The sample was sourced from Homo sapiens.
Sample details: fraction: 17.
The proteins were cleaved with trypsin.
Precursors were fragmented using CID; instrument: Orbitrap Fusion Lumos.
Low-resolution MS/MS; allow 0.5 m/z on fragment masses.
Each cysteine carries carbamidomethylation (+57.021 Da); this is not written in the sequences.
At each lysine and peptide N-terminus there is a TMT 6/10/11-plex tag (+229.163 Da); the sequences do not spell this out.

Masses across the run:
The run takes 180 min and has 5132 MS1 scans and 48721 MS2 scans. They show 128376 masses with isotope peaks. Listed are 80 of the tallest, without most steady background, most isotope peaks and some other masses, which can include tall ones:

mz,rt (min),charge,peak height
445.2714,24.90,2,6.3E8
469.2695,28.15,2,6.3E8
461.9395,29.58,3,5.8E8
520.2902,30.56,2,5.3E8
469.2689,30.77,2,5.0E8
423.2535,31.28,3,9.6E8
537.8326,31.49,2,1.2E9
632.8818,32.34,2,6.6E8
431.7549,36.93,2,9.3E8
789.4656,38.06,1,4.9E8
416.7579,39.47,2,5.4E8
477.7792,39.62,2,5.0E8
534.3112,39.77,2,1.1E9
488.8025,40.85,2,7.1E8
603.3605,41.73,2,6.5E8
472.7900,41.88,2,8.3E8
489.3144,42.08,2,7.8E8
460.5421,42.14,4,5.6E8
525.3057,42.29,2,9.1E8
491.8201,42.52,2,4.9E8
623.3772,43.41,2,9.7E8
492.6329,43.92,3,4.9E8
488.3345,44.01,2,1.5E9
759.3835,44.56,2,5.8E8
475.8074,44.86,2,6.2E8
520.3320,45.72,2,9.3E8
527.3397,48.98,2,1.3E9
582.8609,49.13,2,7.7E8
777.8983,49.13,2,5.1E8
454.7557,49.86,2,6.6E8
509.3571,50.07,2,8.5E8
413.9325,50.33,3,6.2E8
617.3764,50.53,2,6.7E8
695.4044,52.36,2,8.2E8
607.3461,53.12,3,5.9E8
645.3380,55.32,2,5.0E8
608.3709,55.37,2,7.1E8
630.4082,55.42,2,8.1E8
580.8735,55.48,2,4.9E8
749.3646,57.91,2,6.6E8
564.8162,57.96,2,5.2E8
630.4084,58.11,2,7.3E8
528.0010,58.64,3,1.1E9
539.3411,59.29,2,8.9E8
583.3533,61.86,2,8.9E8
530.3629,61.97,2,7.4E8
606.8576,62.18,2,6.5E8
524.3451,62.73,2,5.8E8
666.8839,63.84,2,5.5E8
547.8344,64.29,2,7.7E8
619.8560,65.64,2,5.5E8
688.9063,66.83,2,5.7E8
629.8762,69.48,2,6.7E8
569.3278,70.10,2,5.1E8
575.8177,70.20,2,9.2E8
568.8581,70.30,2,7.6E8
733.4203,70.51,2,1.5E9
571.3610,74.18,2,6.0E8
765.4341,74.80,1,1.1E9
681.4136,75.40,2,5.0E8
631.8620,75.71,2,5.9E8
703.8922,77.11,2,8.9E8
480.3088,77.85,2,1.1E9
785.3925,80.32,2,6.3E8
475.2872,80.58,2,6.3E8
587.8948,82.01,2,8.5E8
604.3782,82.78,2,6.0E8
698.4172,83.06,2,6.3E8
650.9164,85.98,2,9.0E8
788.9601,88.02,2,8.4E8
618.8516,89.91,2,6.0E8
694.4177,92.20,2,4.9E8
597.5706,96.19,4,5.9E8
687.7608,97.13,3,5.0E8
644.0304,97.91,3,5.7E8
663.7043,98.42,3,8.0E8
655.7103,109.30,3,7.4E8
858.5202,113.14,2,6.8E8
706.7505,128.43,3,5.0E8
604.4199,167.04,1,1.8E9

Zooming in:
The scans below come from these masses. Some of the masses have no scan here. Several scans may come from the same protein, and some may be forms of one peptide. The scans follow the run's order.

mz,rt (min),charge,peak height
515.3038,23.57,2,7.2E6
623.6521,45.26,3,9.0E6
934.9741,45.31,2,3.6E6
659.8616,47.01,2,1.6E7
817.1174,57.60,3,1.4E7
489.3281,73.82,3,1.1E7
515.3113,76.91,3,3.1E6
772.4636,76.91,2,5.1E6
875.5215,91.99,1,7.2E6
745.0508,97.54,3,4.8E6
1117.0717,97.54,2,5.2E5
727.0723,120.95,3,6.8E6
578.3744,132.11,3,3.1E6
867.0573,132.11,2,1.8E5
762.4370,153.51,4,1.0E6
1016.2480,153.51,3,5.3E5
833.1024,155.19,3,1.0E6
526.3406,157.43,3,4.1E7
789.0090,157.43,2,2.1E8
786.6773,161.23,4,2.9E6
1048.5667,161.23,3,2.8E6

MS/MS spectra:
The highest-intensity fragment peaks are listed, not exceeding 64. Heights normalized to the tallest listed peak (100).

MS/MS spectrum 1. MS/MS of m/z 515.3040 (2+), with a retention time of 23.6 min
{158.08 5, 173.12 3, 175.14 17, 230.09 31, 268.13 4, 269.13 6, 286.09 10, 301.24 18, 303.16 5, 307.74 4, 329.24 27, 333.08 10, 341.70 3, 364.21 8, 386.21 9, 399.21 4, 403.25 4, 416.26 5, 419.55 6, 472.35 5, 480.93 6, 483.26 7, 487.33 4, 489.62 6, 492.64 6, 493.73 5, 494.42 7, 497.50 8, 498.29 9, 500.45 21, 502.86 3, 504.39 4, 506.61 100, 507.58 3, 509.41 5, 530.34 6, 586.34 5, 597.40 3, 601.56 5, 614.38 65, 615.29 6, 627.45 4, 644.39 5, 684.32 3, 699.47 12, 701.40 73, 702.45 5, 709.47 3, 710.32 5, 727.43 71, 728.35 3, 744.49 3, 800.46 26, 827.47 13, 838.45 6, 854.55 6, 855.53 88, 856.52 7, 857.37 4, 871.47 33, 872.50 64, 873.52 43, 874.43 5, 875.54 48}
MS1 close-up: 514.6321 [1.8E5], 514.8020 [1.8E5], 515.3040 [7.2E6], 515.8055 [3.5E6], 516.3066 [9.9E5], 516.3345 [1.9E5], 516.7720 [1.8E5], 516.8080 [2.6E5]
Peak identities: y1-17 (158.08); y1 (175.14); y2-17 (286.09); a1 (301.24); y2 (303.16); b1 (329.24); b2 (386.21); y3 (416.26); a3 (472.35); b3-17 (483.26); b3 (500.45); p-18^2+ (506.61); y4 (530.34); a4 (586.34); b4-17 (597.40); b4 (614.38); b4 13C (615.29); y5 (644.39); y6-17 (684.32); a5 (699.47); y6 (701.40); y6 13C (702.45); b5-18 (709.47); b5 (727.43); b5 13C (728.35); a6 (827.47); b6-17 (838.45); b6 (855.53); b6 13C (856.52)
Sequence: VGNNLQR (0.99)
Source protein: Kinetochore protein NDC80 homolog (NDC80, O14777)

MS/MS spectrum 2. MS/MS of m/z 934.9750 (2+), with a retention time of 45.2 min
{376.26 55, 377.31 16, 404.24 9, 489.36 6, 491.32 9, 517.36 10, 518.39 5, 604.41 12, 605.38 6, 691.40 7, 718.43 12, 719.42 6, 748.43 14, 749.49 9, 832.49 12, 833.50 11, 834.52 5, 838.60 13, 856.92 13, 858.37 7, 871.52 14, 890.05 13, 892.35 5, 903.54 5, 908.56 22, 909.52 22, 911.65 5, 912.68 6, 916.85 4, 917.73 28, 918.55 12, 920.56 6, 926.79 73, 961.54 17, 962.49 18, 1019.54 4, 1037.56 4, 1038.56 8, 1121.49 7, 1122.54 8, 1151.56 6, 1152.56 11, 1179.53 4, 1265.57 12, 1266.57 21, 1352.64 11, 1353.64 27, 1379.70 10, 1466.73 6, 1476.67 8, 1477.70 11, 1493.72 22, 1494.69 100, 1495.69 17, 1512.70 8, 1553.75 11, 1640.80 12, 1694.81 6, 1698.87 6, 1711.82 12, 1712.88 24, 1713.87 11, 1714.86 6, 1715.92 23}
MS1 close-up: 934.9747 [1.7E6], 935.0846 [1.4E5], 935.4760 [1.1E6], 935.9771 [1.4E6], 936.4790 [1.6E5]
Peak identities: a2 or y1 (376.26); b2 (404.24); a3 (489.36); y2 (491.32); b3 (517.36); b4 or y3 (604.41); y4 (691.40); b5 (718.43); b5 13C (719.42); y5 (748.43); b6 (832.49); y6 (908.56); b7 (961.54); y7-18 (1019.54); y7 (1037.56); b8 (1121.49); y8 (1151.56); b10 or y9 (1265.57); y10 (1352.64); b12-17 (1476.67); b12 (1493.72)
Sequence: SSLSNNECGSLDK (0.99)
Source protein: Telomere-associated protein RIF1 (RIF1, Q5UIP0)

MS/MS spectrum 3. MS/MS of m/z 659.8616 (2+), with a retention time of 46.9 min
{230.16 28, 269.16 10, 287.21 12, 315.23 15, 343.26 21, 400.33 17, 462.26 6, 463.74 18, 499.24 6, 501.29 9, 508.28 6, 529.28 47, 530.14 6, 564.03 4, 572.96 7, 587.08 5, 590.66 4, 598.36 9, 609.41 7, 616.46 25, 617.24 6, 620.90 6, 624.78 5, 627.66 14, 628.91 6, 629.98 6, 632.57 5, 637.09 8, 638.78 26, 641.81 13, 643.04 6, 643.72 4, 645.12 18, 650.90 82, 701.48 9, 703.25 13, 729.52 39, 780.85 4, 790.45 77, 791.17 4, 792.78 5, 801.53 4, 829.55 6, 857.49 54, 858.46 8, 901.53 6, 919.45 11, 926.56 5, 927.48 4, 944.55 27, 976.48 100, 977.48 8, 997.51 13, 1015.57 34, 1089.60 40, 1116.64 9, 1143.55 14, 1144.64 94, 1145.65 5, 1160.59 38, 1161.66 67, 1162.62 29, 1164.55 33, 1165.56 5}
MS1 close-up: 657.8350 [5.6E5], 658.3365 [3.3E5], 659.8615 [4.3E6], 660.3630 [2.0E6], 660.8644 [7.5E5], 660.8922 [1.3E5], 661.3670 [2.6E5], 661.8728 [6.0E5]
Peak identities: a1 (315.23); b1 (343.26); b2 (400.33); y4 (462.26); a3 (501.29); b3 (529.28); b3 13C (530.14); b4-18 (598.36); b4 (616.46); p-18^2+ (650.90); a5 (701.48); y6 (703.25); b5 (729.52); y7 (790.45); a6 (829.55); b6 (857.49); b6 13C (858.46); y8-18 (901.53); y8 (919.45); b7-18 (926.56); b7 (944.55); y9 (976.48); y9 13C (977.48); b8-18 (997.51); b8 (1015.57); a9 (1116.64); b9 (1144.64); b9 13C (1145.65)
Sequence: LGESLQSAER (0.99)
Source protein: Kinesin-like protein KIF20A (KIF20A, O95235)

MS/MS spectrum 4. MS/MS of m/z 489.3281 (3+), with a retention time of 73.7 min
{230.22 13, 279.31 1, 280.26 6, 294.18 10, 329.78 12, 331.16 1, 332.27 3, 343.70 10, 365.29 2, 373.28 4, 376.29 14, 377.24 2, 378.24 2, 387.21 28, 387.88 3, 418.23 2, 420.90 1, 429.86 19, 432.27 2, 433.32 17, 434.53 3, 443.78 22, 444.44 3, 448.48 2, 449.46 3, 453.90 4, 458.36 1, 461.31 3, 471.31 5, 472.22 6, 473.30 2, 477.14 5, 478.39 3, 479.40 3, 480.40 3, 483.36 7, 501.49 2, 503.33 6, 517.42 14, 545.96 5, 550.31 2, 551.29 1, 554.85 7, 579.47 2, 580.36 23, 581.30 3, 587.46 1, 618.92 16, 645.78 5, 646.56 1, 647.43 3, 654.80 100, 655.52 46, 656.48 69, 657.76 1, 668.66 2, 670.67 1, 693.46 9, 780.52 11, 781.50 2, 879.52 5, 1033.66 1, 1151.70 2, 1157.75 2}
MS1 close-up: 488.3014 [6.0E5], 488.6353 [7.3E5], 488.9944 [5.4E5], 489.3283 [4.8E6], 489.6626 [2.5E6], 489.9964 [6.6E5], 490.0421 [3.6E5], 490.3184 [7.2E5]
Peak identities: b1^2+ (294.18); b2^2+ (343.70); y1 (376.29); y1 13C (377.24); b3^2+ (387.21); y2 (433.32); b4^2+ (443.78); p-18^3+ (483.36); b5^2+ (517.42); b6^2+ (545.96); y3 (580.36); y3 13C (581.30); b1 (587.46); y4 (693.46); y5 (780.52); y5 13C (781.50); y6 (879.52); b5 (1033.66)
Sequence: KVSLFGK (0.99)
Source protein: Kinetochore protein NDC80 homolog (NDC80, O14777)

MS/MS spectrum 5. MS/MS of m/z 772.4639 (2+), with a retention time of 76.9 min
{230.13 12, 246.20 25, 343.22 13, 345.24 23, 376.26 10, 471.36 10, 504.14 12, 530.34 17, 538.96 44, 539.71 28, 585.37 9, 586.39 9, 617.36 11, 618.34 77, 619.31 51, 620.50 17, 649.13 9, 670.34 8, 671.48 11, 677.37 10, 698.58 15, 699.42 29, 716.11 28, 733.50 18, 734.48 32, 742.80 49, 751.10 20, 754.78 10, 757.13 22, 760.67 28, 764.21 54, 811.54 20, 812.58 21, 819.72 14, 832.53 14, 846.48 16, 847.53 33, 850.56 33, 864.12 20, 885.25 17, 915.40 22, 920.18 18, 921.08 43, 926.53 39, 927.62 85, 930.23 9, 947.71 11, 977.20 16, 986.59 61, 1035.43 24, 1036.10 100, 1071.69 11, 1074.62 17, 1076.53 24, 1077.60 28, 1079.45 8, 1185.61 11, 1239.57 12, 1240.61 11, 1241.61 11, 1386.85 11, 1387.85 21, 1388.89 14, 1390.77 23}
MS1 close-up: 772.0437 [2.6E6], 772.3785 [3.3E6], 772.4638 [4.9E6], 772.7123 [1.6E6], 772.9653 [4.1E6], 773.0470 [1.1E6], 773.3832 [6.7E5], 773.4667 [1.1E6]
Peak identities: b1 (343.22); y1 (376.26); b2 (471.36); y2 (504.14); b3 (585.37); y3 (618.34); b4 (698.58); y4 (733.50); b5 (811.54); y5 (846.48); b6 (926.53)
Sequence: LQNIIDNQK (0.99)
Source protein: Kinetochore protein NDC80 homolog (NDC80, O14777)

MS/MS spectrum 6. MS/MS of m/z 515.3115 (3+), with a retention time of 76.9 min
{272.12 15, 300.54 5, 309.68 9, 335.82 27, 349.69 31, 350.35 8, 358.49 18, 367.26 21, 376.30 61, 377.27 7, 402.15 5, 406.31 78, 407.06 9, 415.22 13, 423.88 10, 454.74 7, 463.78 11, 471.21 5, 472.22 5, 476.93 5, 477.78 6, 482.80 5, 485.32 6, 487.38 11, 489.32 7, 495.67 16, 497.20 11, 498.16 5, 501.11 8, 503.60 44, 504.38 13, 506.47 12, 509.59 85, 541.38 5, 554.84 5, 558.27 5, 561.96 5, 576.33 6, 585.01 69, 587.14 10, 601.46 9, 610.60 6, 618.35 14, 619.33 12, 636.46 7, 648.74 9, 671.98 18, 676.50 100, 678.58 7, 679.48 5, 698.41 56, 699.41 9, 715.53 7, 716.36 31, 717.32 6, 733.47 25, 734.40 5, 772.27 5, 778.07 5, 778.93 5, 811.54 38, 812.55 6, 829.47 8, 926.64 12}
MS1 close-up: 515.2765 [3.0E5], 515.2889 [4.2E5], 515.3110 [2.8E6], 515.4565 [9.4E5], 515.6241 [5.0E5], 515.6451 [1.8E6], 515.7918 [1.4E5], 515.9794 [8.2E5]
Same neutral mass as scan 5, in a different charge state and at about the same time. The peaks in common include scan 5's b4, b5, b6, y1, y2, y3 and y4.
Peak identities: y3^2+ (309.68); b4^2+ (349.69); y4^2+ (367.26); y1 (376.30); y1 13C (377.27); b5^2+ (406.31); y5^2+ (423.88); b6^2+ (463.78); y2-17 (487.38); y2 (504.38); p-18^3+ (509.59); b8^2+ (585.01); y8^2+ (601.46); y3 (618.35); b4 (698.41); b4 13C (699.41); y4 (733.47); y4 13C (734.40); b5 (811.54); b5 13C (812.55); y5-17 (829.47); b6 (926.64)
Sequence: LQNIIDNQK (0.99)
Source protein: Kinetochore protein NDC80 homolog (NDC80, O14777)

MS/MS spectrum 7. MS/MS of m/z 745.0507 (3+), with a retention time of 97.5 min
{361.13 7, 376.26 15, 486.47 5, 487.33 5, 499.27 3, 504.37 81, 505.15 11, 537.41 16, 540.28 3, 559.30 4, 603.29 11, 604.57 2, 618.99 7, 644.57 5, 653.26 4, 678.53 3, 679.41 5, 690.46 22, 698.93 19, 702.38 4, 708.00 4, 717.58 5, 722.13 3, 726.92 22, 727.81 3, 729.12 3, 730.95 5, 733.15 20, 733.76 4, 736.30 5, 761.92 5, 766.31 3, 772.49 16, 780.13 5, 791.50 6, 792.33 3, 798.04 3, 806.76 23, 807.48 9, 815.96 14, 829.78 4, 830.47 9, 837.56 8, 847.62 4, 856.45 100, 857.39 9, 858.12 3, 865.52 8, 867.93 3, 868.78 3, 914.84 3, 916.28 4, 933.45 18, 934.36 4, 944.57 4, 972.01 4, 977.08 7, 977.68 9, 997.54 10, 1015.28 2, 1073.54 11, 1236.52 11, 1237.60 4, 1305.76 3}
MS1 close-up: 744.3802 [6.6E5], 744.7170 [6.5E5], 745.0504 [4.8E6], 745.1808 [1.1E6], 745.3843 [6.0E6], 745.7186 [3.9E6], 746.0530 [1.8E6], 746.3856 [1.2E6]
Peak identities: b1 (361.13); y1 (376.26); y2-17 (487.33); y6^2+ (499.27); y2 (504.37); b8^2+ (537.41); b3 (559.30); y3 (603.29); b9^2+ (618.99); y4 (690.46); b10^2+ (698.93); y9^2+ (702.38); b11^2+ (772.49); b12^2+ (815.96); b6 (830.47); y5 (837.56); b13-18^2+ (856.45); b13^2+ (865.52); b7 (944.57); y6 (997.54); b8 (1073.54); b9 (1236.52); b9 13C (1237.60)
Sequence: MPTTGINEYCFSVQK (0.99)
Source protein: Guanine nucleotide-binding protein subunit alpha-15 (GNA15, P30679)

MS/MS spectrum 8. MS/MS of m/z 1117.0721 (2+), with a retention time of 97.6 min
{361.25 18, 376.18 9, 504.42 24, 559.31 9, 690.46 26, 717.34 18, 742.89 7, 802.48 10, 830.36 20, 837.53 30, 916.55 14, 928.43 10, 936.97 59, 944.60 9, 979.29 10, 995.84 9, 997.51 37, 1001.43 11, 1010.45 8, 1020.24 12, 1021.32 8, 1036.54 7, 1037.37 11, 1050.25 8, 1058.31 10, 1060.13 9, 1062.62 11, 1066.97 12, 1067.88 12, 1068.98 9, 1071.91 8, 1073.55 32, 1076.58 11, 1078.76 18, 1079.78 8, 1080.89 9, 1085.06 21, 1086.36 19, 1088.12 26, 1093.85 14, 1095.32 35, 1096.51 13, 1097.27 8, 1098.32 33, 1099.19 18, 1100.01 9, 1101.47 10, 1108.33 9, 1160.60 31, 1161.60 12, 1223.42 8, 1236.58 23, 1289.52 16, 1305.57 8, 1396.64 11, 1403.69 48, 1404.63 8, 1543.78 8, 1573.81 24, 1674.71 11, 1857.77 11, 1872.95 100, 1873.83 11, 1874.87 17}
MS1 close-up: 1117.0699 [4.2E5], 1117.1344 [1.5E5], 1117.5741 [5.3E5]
The same neutral mass as scan 7, at another charge and at about the same time. The peaks in common include scan 7's b7, b8, b9, y1, y2, y4, y5 and y6.
Peak identities: b1 (361.25); y1 (376.18); y2 (504.42); b3 (559.31); y4 (690.46); b5 (717.34); a6 (802.48); b6 (830.36); y5 (837.53); a7 (916.55); y14^2+ (936.97); b7 (944.60); y6 (997.51); b8 (1073.55); p-18^2+ (1108.33); y7 (1160.60); y7 13C (1161.60); b9 (1236.58); y8 (1289.52); b10 (1396.64); y9 (1403.69); y9 13C (1404.63); b11 (1543.78); y11 (1573.81); y12 (1674.71); b14 (1857.77); y14 (1872.95); y14 13C (1873.83)
Sequence: MPTTGINEYCFSVQK (0.99)
Source protein: Guanine nucleotide-binding protein subunit alpha-15 (GNA15, P30679)

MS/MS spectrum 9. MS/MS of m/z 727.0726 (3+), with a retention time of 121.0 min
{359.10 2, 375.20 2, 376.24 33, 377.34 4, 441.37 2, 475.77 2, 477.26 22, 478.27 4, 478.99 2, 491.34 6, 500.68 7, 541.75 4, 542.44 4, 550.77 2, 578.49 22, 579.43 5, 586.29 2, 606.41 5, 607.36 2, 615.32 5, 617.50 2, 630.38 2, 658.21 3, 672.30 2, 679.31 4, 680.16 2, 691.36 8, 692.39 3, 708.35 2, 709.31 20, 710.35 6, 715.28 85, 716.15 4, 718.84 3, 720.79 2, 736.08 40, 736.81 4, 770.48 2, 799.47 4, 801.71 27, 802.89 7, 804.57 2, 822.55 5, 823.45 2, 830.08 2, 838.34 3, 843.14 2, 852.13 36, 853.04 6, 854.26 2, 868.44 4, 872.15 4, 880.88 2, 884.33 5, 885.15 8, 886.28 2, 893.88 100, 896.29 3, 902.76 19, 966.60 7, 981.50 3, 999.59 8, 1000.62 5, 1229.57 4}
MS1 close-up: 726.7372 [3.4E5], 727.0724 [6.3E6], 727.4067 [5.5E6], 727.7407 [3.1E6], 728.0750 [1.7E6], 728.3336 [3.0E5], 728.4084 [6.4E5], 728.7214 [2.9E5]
Peak identities: y1 (376.24); y1 13C (377.34); y2 (477.26); y2 13C (478.27); y3 (578.49); y3 13C (579.43); b10^2+ (679.31); y4-18 or y10^2+ (691.36); y4 (709.31); b11^2+ (736.08); b5 (799.47); b12^2+ (801.71); y5 (822.55); y5 13C (823.45); b13^2+ (852.13); b6-18 (868.44); b14-18^2+ (893.88); b14^2+ or y14-18^2+ (902.76); b7 (999.59); b7 13C (1000.62); b9 (1229.57)
Sequence: QQEIASITEQLMTTK (0.99)
Source protein: Telomere-associated protein RIF1 (RIF1, Q5UIP0)

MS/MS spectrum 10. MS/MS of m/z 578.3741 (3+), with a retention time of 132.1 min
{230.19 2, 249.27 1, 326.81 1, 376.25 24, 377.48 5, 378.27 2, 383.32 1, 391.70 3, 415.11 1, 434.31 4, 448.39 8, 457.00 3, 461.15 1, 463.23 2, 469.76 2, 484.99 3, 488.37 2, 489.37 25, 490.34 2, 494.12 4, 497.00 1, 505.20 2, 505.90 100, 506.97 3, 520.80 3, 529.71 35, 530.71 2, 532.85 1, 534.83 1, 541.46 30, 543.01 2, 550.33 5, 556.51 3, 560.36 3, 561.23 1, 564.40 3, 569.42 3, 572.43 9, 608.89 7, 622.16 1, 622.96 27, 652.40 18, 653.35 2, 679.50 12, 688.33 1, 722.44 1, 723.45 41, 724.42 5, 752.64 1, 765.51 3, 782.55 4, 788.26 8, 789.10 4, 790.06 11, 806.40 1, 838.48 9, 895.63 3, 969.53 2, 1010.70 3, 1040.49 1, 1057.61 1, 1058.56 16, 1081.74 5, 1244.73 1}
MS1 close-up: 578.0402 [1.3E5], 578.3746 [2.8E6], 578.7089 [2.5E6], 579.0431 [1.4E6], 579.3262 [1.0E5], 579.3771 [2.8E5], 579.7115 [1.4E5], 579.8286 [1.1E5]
Peak identities: y1 (376.25); b5^2+ (391.70); b6^2+ (448.39); y2 (489.37); y2 13C (490.34); b7^2+ (505.90); b8^2+ (541.46); p-18^3+ (572.43); y9-18^2+ (608.89); b9^2+ (622.96); y3 (652.40); y3 13C (653.35); b10^2+ (679.50); y4 (723.45); y4 13C (724.42); b5-17 (765.51); b5 (782.55); y5 (838.48); b6 (895.63); b7 (1010.70); b8 (1081.74); b9 (1244.73)
Sequence: RILGLLDAYLK (0.99)
Source protein: Elongation factor 1-gamma (EEF1G, P26641)

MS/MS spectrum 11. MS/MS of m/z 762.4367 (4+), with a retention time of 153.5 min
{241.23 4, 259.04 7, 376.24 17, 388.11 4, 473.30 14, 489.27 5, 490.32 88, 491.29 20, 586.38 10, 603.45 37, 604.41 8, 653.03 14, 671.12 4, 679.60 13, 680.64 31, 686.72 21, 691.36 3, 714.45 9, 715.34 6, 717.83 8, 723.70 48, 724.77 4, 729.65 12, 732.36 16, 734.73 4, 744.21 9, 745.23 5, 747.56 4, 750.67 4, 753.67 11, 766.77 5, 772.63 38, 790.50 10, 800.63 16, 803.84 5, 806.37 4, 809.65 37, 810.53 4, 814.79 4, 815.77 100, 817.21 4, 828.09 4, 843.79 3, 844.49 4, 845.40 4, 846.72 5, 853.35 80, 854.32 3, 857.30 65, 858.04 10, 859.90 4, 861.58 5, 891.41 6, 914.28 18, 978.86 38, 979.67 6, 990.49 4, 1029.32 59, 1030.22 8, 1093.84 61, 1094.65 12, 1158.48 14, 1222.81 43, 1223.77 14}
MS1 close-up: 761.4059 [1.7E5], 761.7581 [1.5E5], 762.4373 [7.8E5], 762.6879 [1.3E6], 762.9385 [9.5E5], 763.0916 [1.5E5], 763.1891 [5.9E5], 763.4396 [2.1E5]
Peak identities: y1 (376.24); y2-17 (473.30); y2 (490.32); y2 13C (491.29); y3-17 (586.38); y3 (603.45); y3 13C (604.41); b8^2+ (679.60); b4 (691.36); y4-18 (714.45); y4 (732.36); b9^2+ (744.21); b5 (790.50); b10^2+ (800.63); y5-17 (844.49); y12^2+ (845.40); b11^2+ (857.30); y5 (861.58); b12^2+ (914.28); b13^2+ (978.86); y6 (990.49); b14^2+ (1029.32); b15^2+ (1093.84); b16^2+ (1158.48); b17^2+ (1222.81)
Sequence: AQVYVPLKELLNETEEEINK (0.99)
Source protein: Kinetochore protein NDC80 homolog (NDC80, O14777)

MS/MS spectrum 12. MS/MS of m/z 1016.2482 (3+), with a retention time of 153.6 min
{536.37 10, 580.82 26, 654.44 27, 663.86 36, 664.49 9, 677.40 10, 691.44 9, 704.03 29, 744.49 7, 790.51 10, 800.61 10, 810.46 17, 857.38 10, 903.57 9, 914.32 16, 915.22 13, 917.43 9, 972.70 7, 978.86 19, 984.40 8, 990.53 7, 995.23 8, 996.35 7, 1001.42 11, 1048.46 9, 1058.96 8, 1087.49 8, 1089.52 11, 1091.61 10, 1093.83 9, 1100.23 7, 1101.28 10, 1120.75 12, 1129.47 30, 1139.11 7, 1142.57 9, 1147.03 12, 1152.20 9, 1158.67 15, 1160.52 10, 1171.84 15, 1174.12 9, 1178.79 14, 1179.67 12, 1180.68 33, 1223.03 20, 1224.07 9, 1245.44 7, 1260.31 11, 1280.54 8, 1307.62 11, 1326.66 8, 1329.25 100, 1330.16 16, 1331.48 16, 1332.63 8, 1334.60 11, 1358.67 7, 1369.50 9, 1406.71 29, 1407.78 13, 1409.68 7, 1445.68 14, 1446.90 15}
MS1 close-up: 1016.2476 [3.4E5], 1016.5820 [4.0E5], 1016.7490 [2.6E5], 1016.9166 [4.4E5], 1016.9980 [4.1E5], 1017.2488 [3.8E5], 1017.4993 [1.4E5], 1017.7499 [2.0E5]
Same neutral mass as scan 11, in a different charge state and at about the same time. Shared peaks include scan 11's b5, b10^2+, b11^2+, b12^2+, b13^2+, b15^2+, b17^2+ and y6.
Peak identities: b4 (691.44); b5 (790.51); b10^2+ (800.61); b11^2+ (857.38); b12^2+ (914.32); b13^2+ (978.86); y6 (990.53); y7 (1091.61); b15^2+ (1093.83); y15^2+ (1129.47); y16^2+ (1178.79); b17^2+ (1223.03); y17^2+ (1260.31); y9 (1334.60)
Sequence: AQVYVPLKELLNETEEEINK (0.99)
Source protein: Kinetochore protein NDC80 homolog (NDC80, O14777)

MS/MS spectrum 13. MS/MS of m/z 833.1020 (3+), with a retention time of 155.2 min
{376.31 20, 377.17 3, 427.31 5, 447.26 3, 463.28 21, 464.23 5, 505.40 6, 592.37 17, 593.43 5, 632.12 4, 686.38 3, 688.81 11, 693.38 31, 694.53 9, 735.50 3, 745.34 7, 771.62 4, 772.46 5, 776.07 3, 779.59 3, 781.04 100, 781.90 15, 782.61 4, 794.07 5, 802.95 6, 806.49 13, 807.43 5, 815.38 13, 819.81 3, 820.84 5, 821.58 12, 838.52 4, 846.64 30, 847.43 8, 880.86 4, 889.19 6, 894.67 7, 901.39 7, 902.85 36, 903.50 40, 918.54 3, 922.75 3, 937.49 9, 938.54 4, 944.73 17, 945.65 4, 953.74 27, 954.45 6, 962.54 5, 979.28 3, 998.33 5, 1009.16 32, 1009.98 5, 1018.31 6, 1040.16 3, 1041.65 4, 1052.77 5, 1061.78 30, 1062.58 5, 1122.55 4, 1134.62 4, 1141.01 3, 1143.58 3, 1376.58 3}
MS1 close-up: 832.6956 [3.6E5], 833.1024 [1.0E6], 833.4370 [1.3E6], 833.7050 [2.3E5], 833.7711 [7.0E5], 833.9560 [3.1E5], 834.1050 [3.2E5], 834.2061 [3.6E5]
Peak identities: y1 (376.31); y2 (463.28); y2 13C (464.23); y3 (592.37); y3 13C (593.43); b10^2+ (688.81); y4 (693.38); y4 13C (694.53); b11^2+ (745.34); b12^2+ (781.04); y5 (806.49); y5 13C (807.43); b13^2+ (846.64); b14^2+ (902.85); y6 (937.49); y6 13C (938.54); b15-18^2+ (944.73); b15^2+ (953.74); b16-18^2+ (1009.16); b17^2+ (1061.78); y8 (1122.55); b8 (1134.62)
Sequence: M(ox)GLEDTLEQLNAMITESK (0.99)
Source protein: Kinetochore protein NDC80 homolog (NDC80, O14777)

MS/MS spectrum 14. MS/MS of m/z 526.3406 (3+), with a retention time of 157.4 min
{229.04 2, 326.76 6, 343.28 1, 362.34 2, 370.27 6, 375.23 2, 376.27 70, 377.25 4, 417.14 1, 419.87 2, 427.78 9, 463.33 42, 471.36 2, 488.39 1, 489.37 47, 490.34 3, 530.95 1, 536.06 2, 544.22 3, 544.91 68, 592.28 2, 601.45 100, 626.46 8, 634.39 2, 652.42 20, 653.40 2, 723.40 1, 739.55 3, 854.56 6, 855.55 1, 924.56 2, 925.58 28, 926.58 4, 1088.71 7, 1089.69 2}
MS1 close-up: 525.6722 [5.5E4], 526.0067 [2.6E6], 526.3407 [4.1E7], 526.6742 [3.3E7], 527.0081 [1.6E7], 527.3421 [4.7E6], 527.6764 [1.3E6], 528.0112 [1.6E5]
Relative to scan 10, the neutral mass is about 156.10 Da lighter. The peaks in common include that scan's y1, y2 and y3. Moved by the same mass, divided by the ion's charge: that scan's b5 to 626.46 (b4 here), b6 to 739.55 (b5 here), b6^2+ to 370.27 (b5^2+ here), b7 to 854.56 (b6 here), b7^2+ to 427.78 (b6^2+ here).
Peak identities: y3^2+ (326.76); b1 (343.28); y4^2+ (362.34); b5^2+ (370.27); y1 (376.27); y1 13C (377.25); b6^2+ (427.78); b7^2+ (463.33); y2-18 (471.36); y2 (489.37); y2 13C (490.34); b8-18^2+ (536.06); b8^2+ (544.91); b9-18^2+ (592.28); b9^2+ (601.45); b4 (626.46); y3 (652.42); y3 13C (653.40); b5 (739.55); b6 (854.56); b6 13C (855.55); b7 (925.58); b7 13C (926.58); b8 (1088.71); b8 13C (1089.69)
Sequence: ILGLLDAYLK (0.99)
Source protein: Elongation factor 1-gamma (EEF1G, P26641)

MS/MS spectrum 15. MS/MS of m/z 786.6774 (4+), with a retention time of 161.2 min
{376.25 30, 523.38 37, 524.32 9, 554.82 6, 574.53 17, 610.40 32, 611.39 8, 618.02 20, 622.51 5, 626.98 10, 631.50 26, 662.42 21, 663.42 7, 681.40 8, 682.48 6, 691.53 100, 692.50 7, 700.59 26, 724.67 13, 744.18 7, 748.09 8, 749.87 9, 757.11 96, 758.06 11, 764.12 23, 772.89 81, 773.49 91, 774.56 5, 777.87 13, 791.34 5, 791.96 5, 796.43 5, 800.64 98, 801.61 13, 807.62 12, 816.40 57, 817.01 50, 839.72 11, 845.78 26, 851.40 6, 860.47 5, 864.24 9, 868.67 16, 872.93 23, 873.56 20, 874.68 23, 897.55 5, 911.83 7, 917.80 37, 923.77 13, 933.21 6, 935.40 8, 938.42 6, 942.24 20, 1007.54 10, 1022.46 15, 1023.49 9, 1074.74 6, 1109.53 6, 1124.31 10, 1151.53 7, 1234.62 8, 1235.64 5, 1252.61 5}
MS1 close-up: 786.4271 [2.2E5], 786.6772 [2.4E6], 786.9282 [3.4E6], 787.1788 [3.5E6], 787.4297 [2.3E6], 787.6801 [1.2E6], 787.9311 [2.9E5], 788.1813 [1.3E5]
Peak identities: y1 (376.25); y2 (523.38); y2 13C (524.32); y3 (610.40); y3 13C (611.39); b10^2+ (626.98); y10^2+ (631.50); b4 (662.42); y4 (681.40); b11^2+ (700.59); y11^2+ (724.67); b12-18^2+ (748.09); b12^2+ (757.11); y12-18^2+ (764.12); y12^2+ (772.89); y5 (796.43); b13^2+ (800.64); y13-18^2+ (807.62); y13^2+ (816.40); b6 (860.47); y14-18^2+ (864.24); y14^2+ (872.93); y6 (897.55); b15-18^2+ (933.21); b15^2+ (942.24); b7 (1007.54); b18^2+ (1074.74); b19^2+ (1124.31); b10-18 (1234.62); b10-18 13C (1235.64); b10 (1252.61)
Sequence: LFTAPTFTGSFLSPWPPAVTDASFK (0.99)
Source protein: Sphingomyelin phosphodiesterase 4 (SMPD4, Q9NXE4)

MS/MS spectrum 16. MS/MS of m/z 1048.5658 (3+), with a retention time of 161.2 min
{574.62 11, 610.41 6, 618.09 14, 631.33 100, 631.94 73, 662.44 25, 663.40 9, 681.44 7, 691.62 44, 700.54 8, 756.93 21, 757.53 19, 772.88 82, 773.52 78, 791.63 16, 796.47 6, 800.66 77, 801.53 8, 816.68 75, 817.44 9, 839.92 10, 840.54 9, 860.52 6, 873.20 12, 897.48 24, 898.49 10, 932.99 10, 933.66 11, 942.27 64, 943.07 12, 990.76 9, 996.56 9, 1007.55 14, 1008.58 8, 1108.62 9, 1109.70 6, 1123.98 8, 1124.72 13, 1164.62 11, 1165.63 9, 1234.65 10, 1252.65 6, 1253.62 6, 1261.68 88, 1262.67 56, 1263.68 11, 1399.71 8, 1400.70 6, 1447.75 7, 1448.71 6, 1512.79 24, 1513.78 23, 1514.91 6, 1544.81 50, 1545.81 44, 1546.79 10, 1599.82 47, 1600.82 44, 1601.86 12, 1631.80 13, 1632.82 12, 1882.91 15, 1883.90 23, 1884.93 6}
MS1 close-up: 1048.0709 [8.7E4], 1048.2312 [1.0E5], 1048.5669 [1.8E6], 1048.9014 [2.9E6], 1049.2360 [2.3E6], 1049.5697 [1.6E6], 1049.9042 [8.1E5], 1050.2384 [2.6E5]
Same neutral mass as scan 15, in a different charge state and at about the same time. The peaks in common include scan 15's y3, y4, y5, y6, y10^2+, y12^2+, y13^2+ and y14^2+.
Peak identities: y3 (610.41); y10^2+ (631.33); b4 (662.44); y4 (681.44); b11^2+ (700.54); b12^2+ (756.93); y12^2+ (772.88); b13-18^2+ (791.63); y5 (796.47); b13^2+ (800.66); y13^2+ (816.68); b14-18^2+ (839.92); b6 (860.52); y14^2+ (873.20); y6 (897.48); y6 13C (898.49); b15-18^2+ (932.99); b15^2+ (942.27); b16^2+ (990.76); y7 (996.56); b7 (1007.55); b7 13C (1008.58); b8 (1108.62); b8 13C (1109.70); b19^2+ (1123.98); y9 (1164.62); b10-18 (1234.65); b10 (1252.65); b10 13C (1253.62); y10 (1261.68); y10 13C (1262.67); b11 (1399.71); b11 13C (1400.70); y11 (1447.75); y11 13C (1448.71); b12 (1512.79); b12 13C (1513.78); y12 (1544.81); y12 13C (1545.81); b13 (1599.82); b13 13C (1600.82); y13 (1631.80); y13 13C (1632.82); b15 (1882.91)
Sequence: LFTAPTFTGSFLSPWPPAVTDASFK (0.99)
Source protein: Sphingomyelin phosphodiesterase 4 (SMPD4, Q9NXE4)

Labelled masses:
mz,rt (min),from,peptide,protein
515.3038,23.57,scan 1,VGNNLQR,NDC80
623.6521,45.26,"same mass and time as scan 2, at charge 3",SSLSNNECGSLDK,RIF1
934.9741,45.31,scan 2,SSLSNNECGSLDK,RIF1
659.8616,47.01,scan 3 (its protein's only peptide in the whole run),LGESLQSAER,KIF20A (rests on one peptide)
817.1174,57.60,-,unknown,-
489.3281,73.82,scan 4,KVSLFGK,NDC80
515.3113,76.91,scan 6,LQNIIDNQK,NDC80
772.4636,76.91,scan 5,LQNIIDNQK,NDC80
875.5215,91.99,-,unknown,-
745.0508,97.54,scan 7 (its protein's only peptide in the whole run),MPTTGINEYCFSVQK,GNA15 (rests on one peptide)
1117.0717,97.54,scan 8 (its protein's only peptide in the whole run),MPTTGINEYCFSVQK,GNA15 (rests on one peptide)
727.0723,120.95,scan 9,QQEIASITEQLMTTK,RIF1
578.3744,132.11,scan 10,RILGLLDAYLK,EEF1G
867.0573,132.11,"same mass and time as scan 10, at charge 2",RILGLLDAYLK,EEF1G
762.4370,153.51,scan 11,AQVYVPLKELLNETEEEINK,NDC80
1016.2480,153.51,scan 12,AQVYVPLKELLNETEEEINK,NDC80
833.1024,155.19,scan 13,M(ox)GLEDTLEQLNAMITESK,NDC80
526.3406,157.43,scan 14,ILGLLDAYLK,EEF1G
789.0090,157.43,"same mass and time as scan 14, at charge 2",ILGLLDAYLK,EEF1G
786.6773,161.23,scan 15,LFTAPTFTGSFLSPWPPAVTDASFK,SMPD4
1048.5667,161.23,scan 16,LFTAPTFTGSFLSPWPPAVTDASFK,SMPD4

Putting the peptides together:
- Scans 1, 4, 5, 6, 11, 12 and 13: 5 peptides of Kinetochore protein NDC80 homolog (NDC80, O14777). These scans cover residues 53-59, 352-360, 455-474, 480-497 and 578-584 of its 642 residues.
- Scans 2 and 9: 2 peptides of Telomere-associated protein RIF1 (RIF1, Q5UIP0). These scans cover residues 218-232 and 1148-1160 of its 2472 residues.
- Scans 10 and 14: 2 peptides of Elongation factor 1-gamma (EEF1G, P26641). These scans cover residues 137-147 of its 437 residues.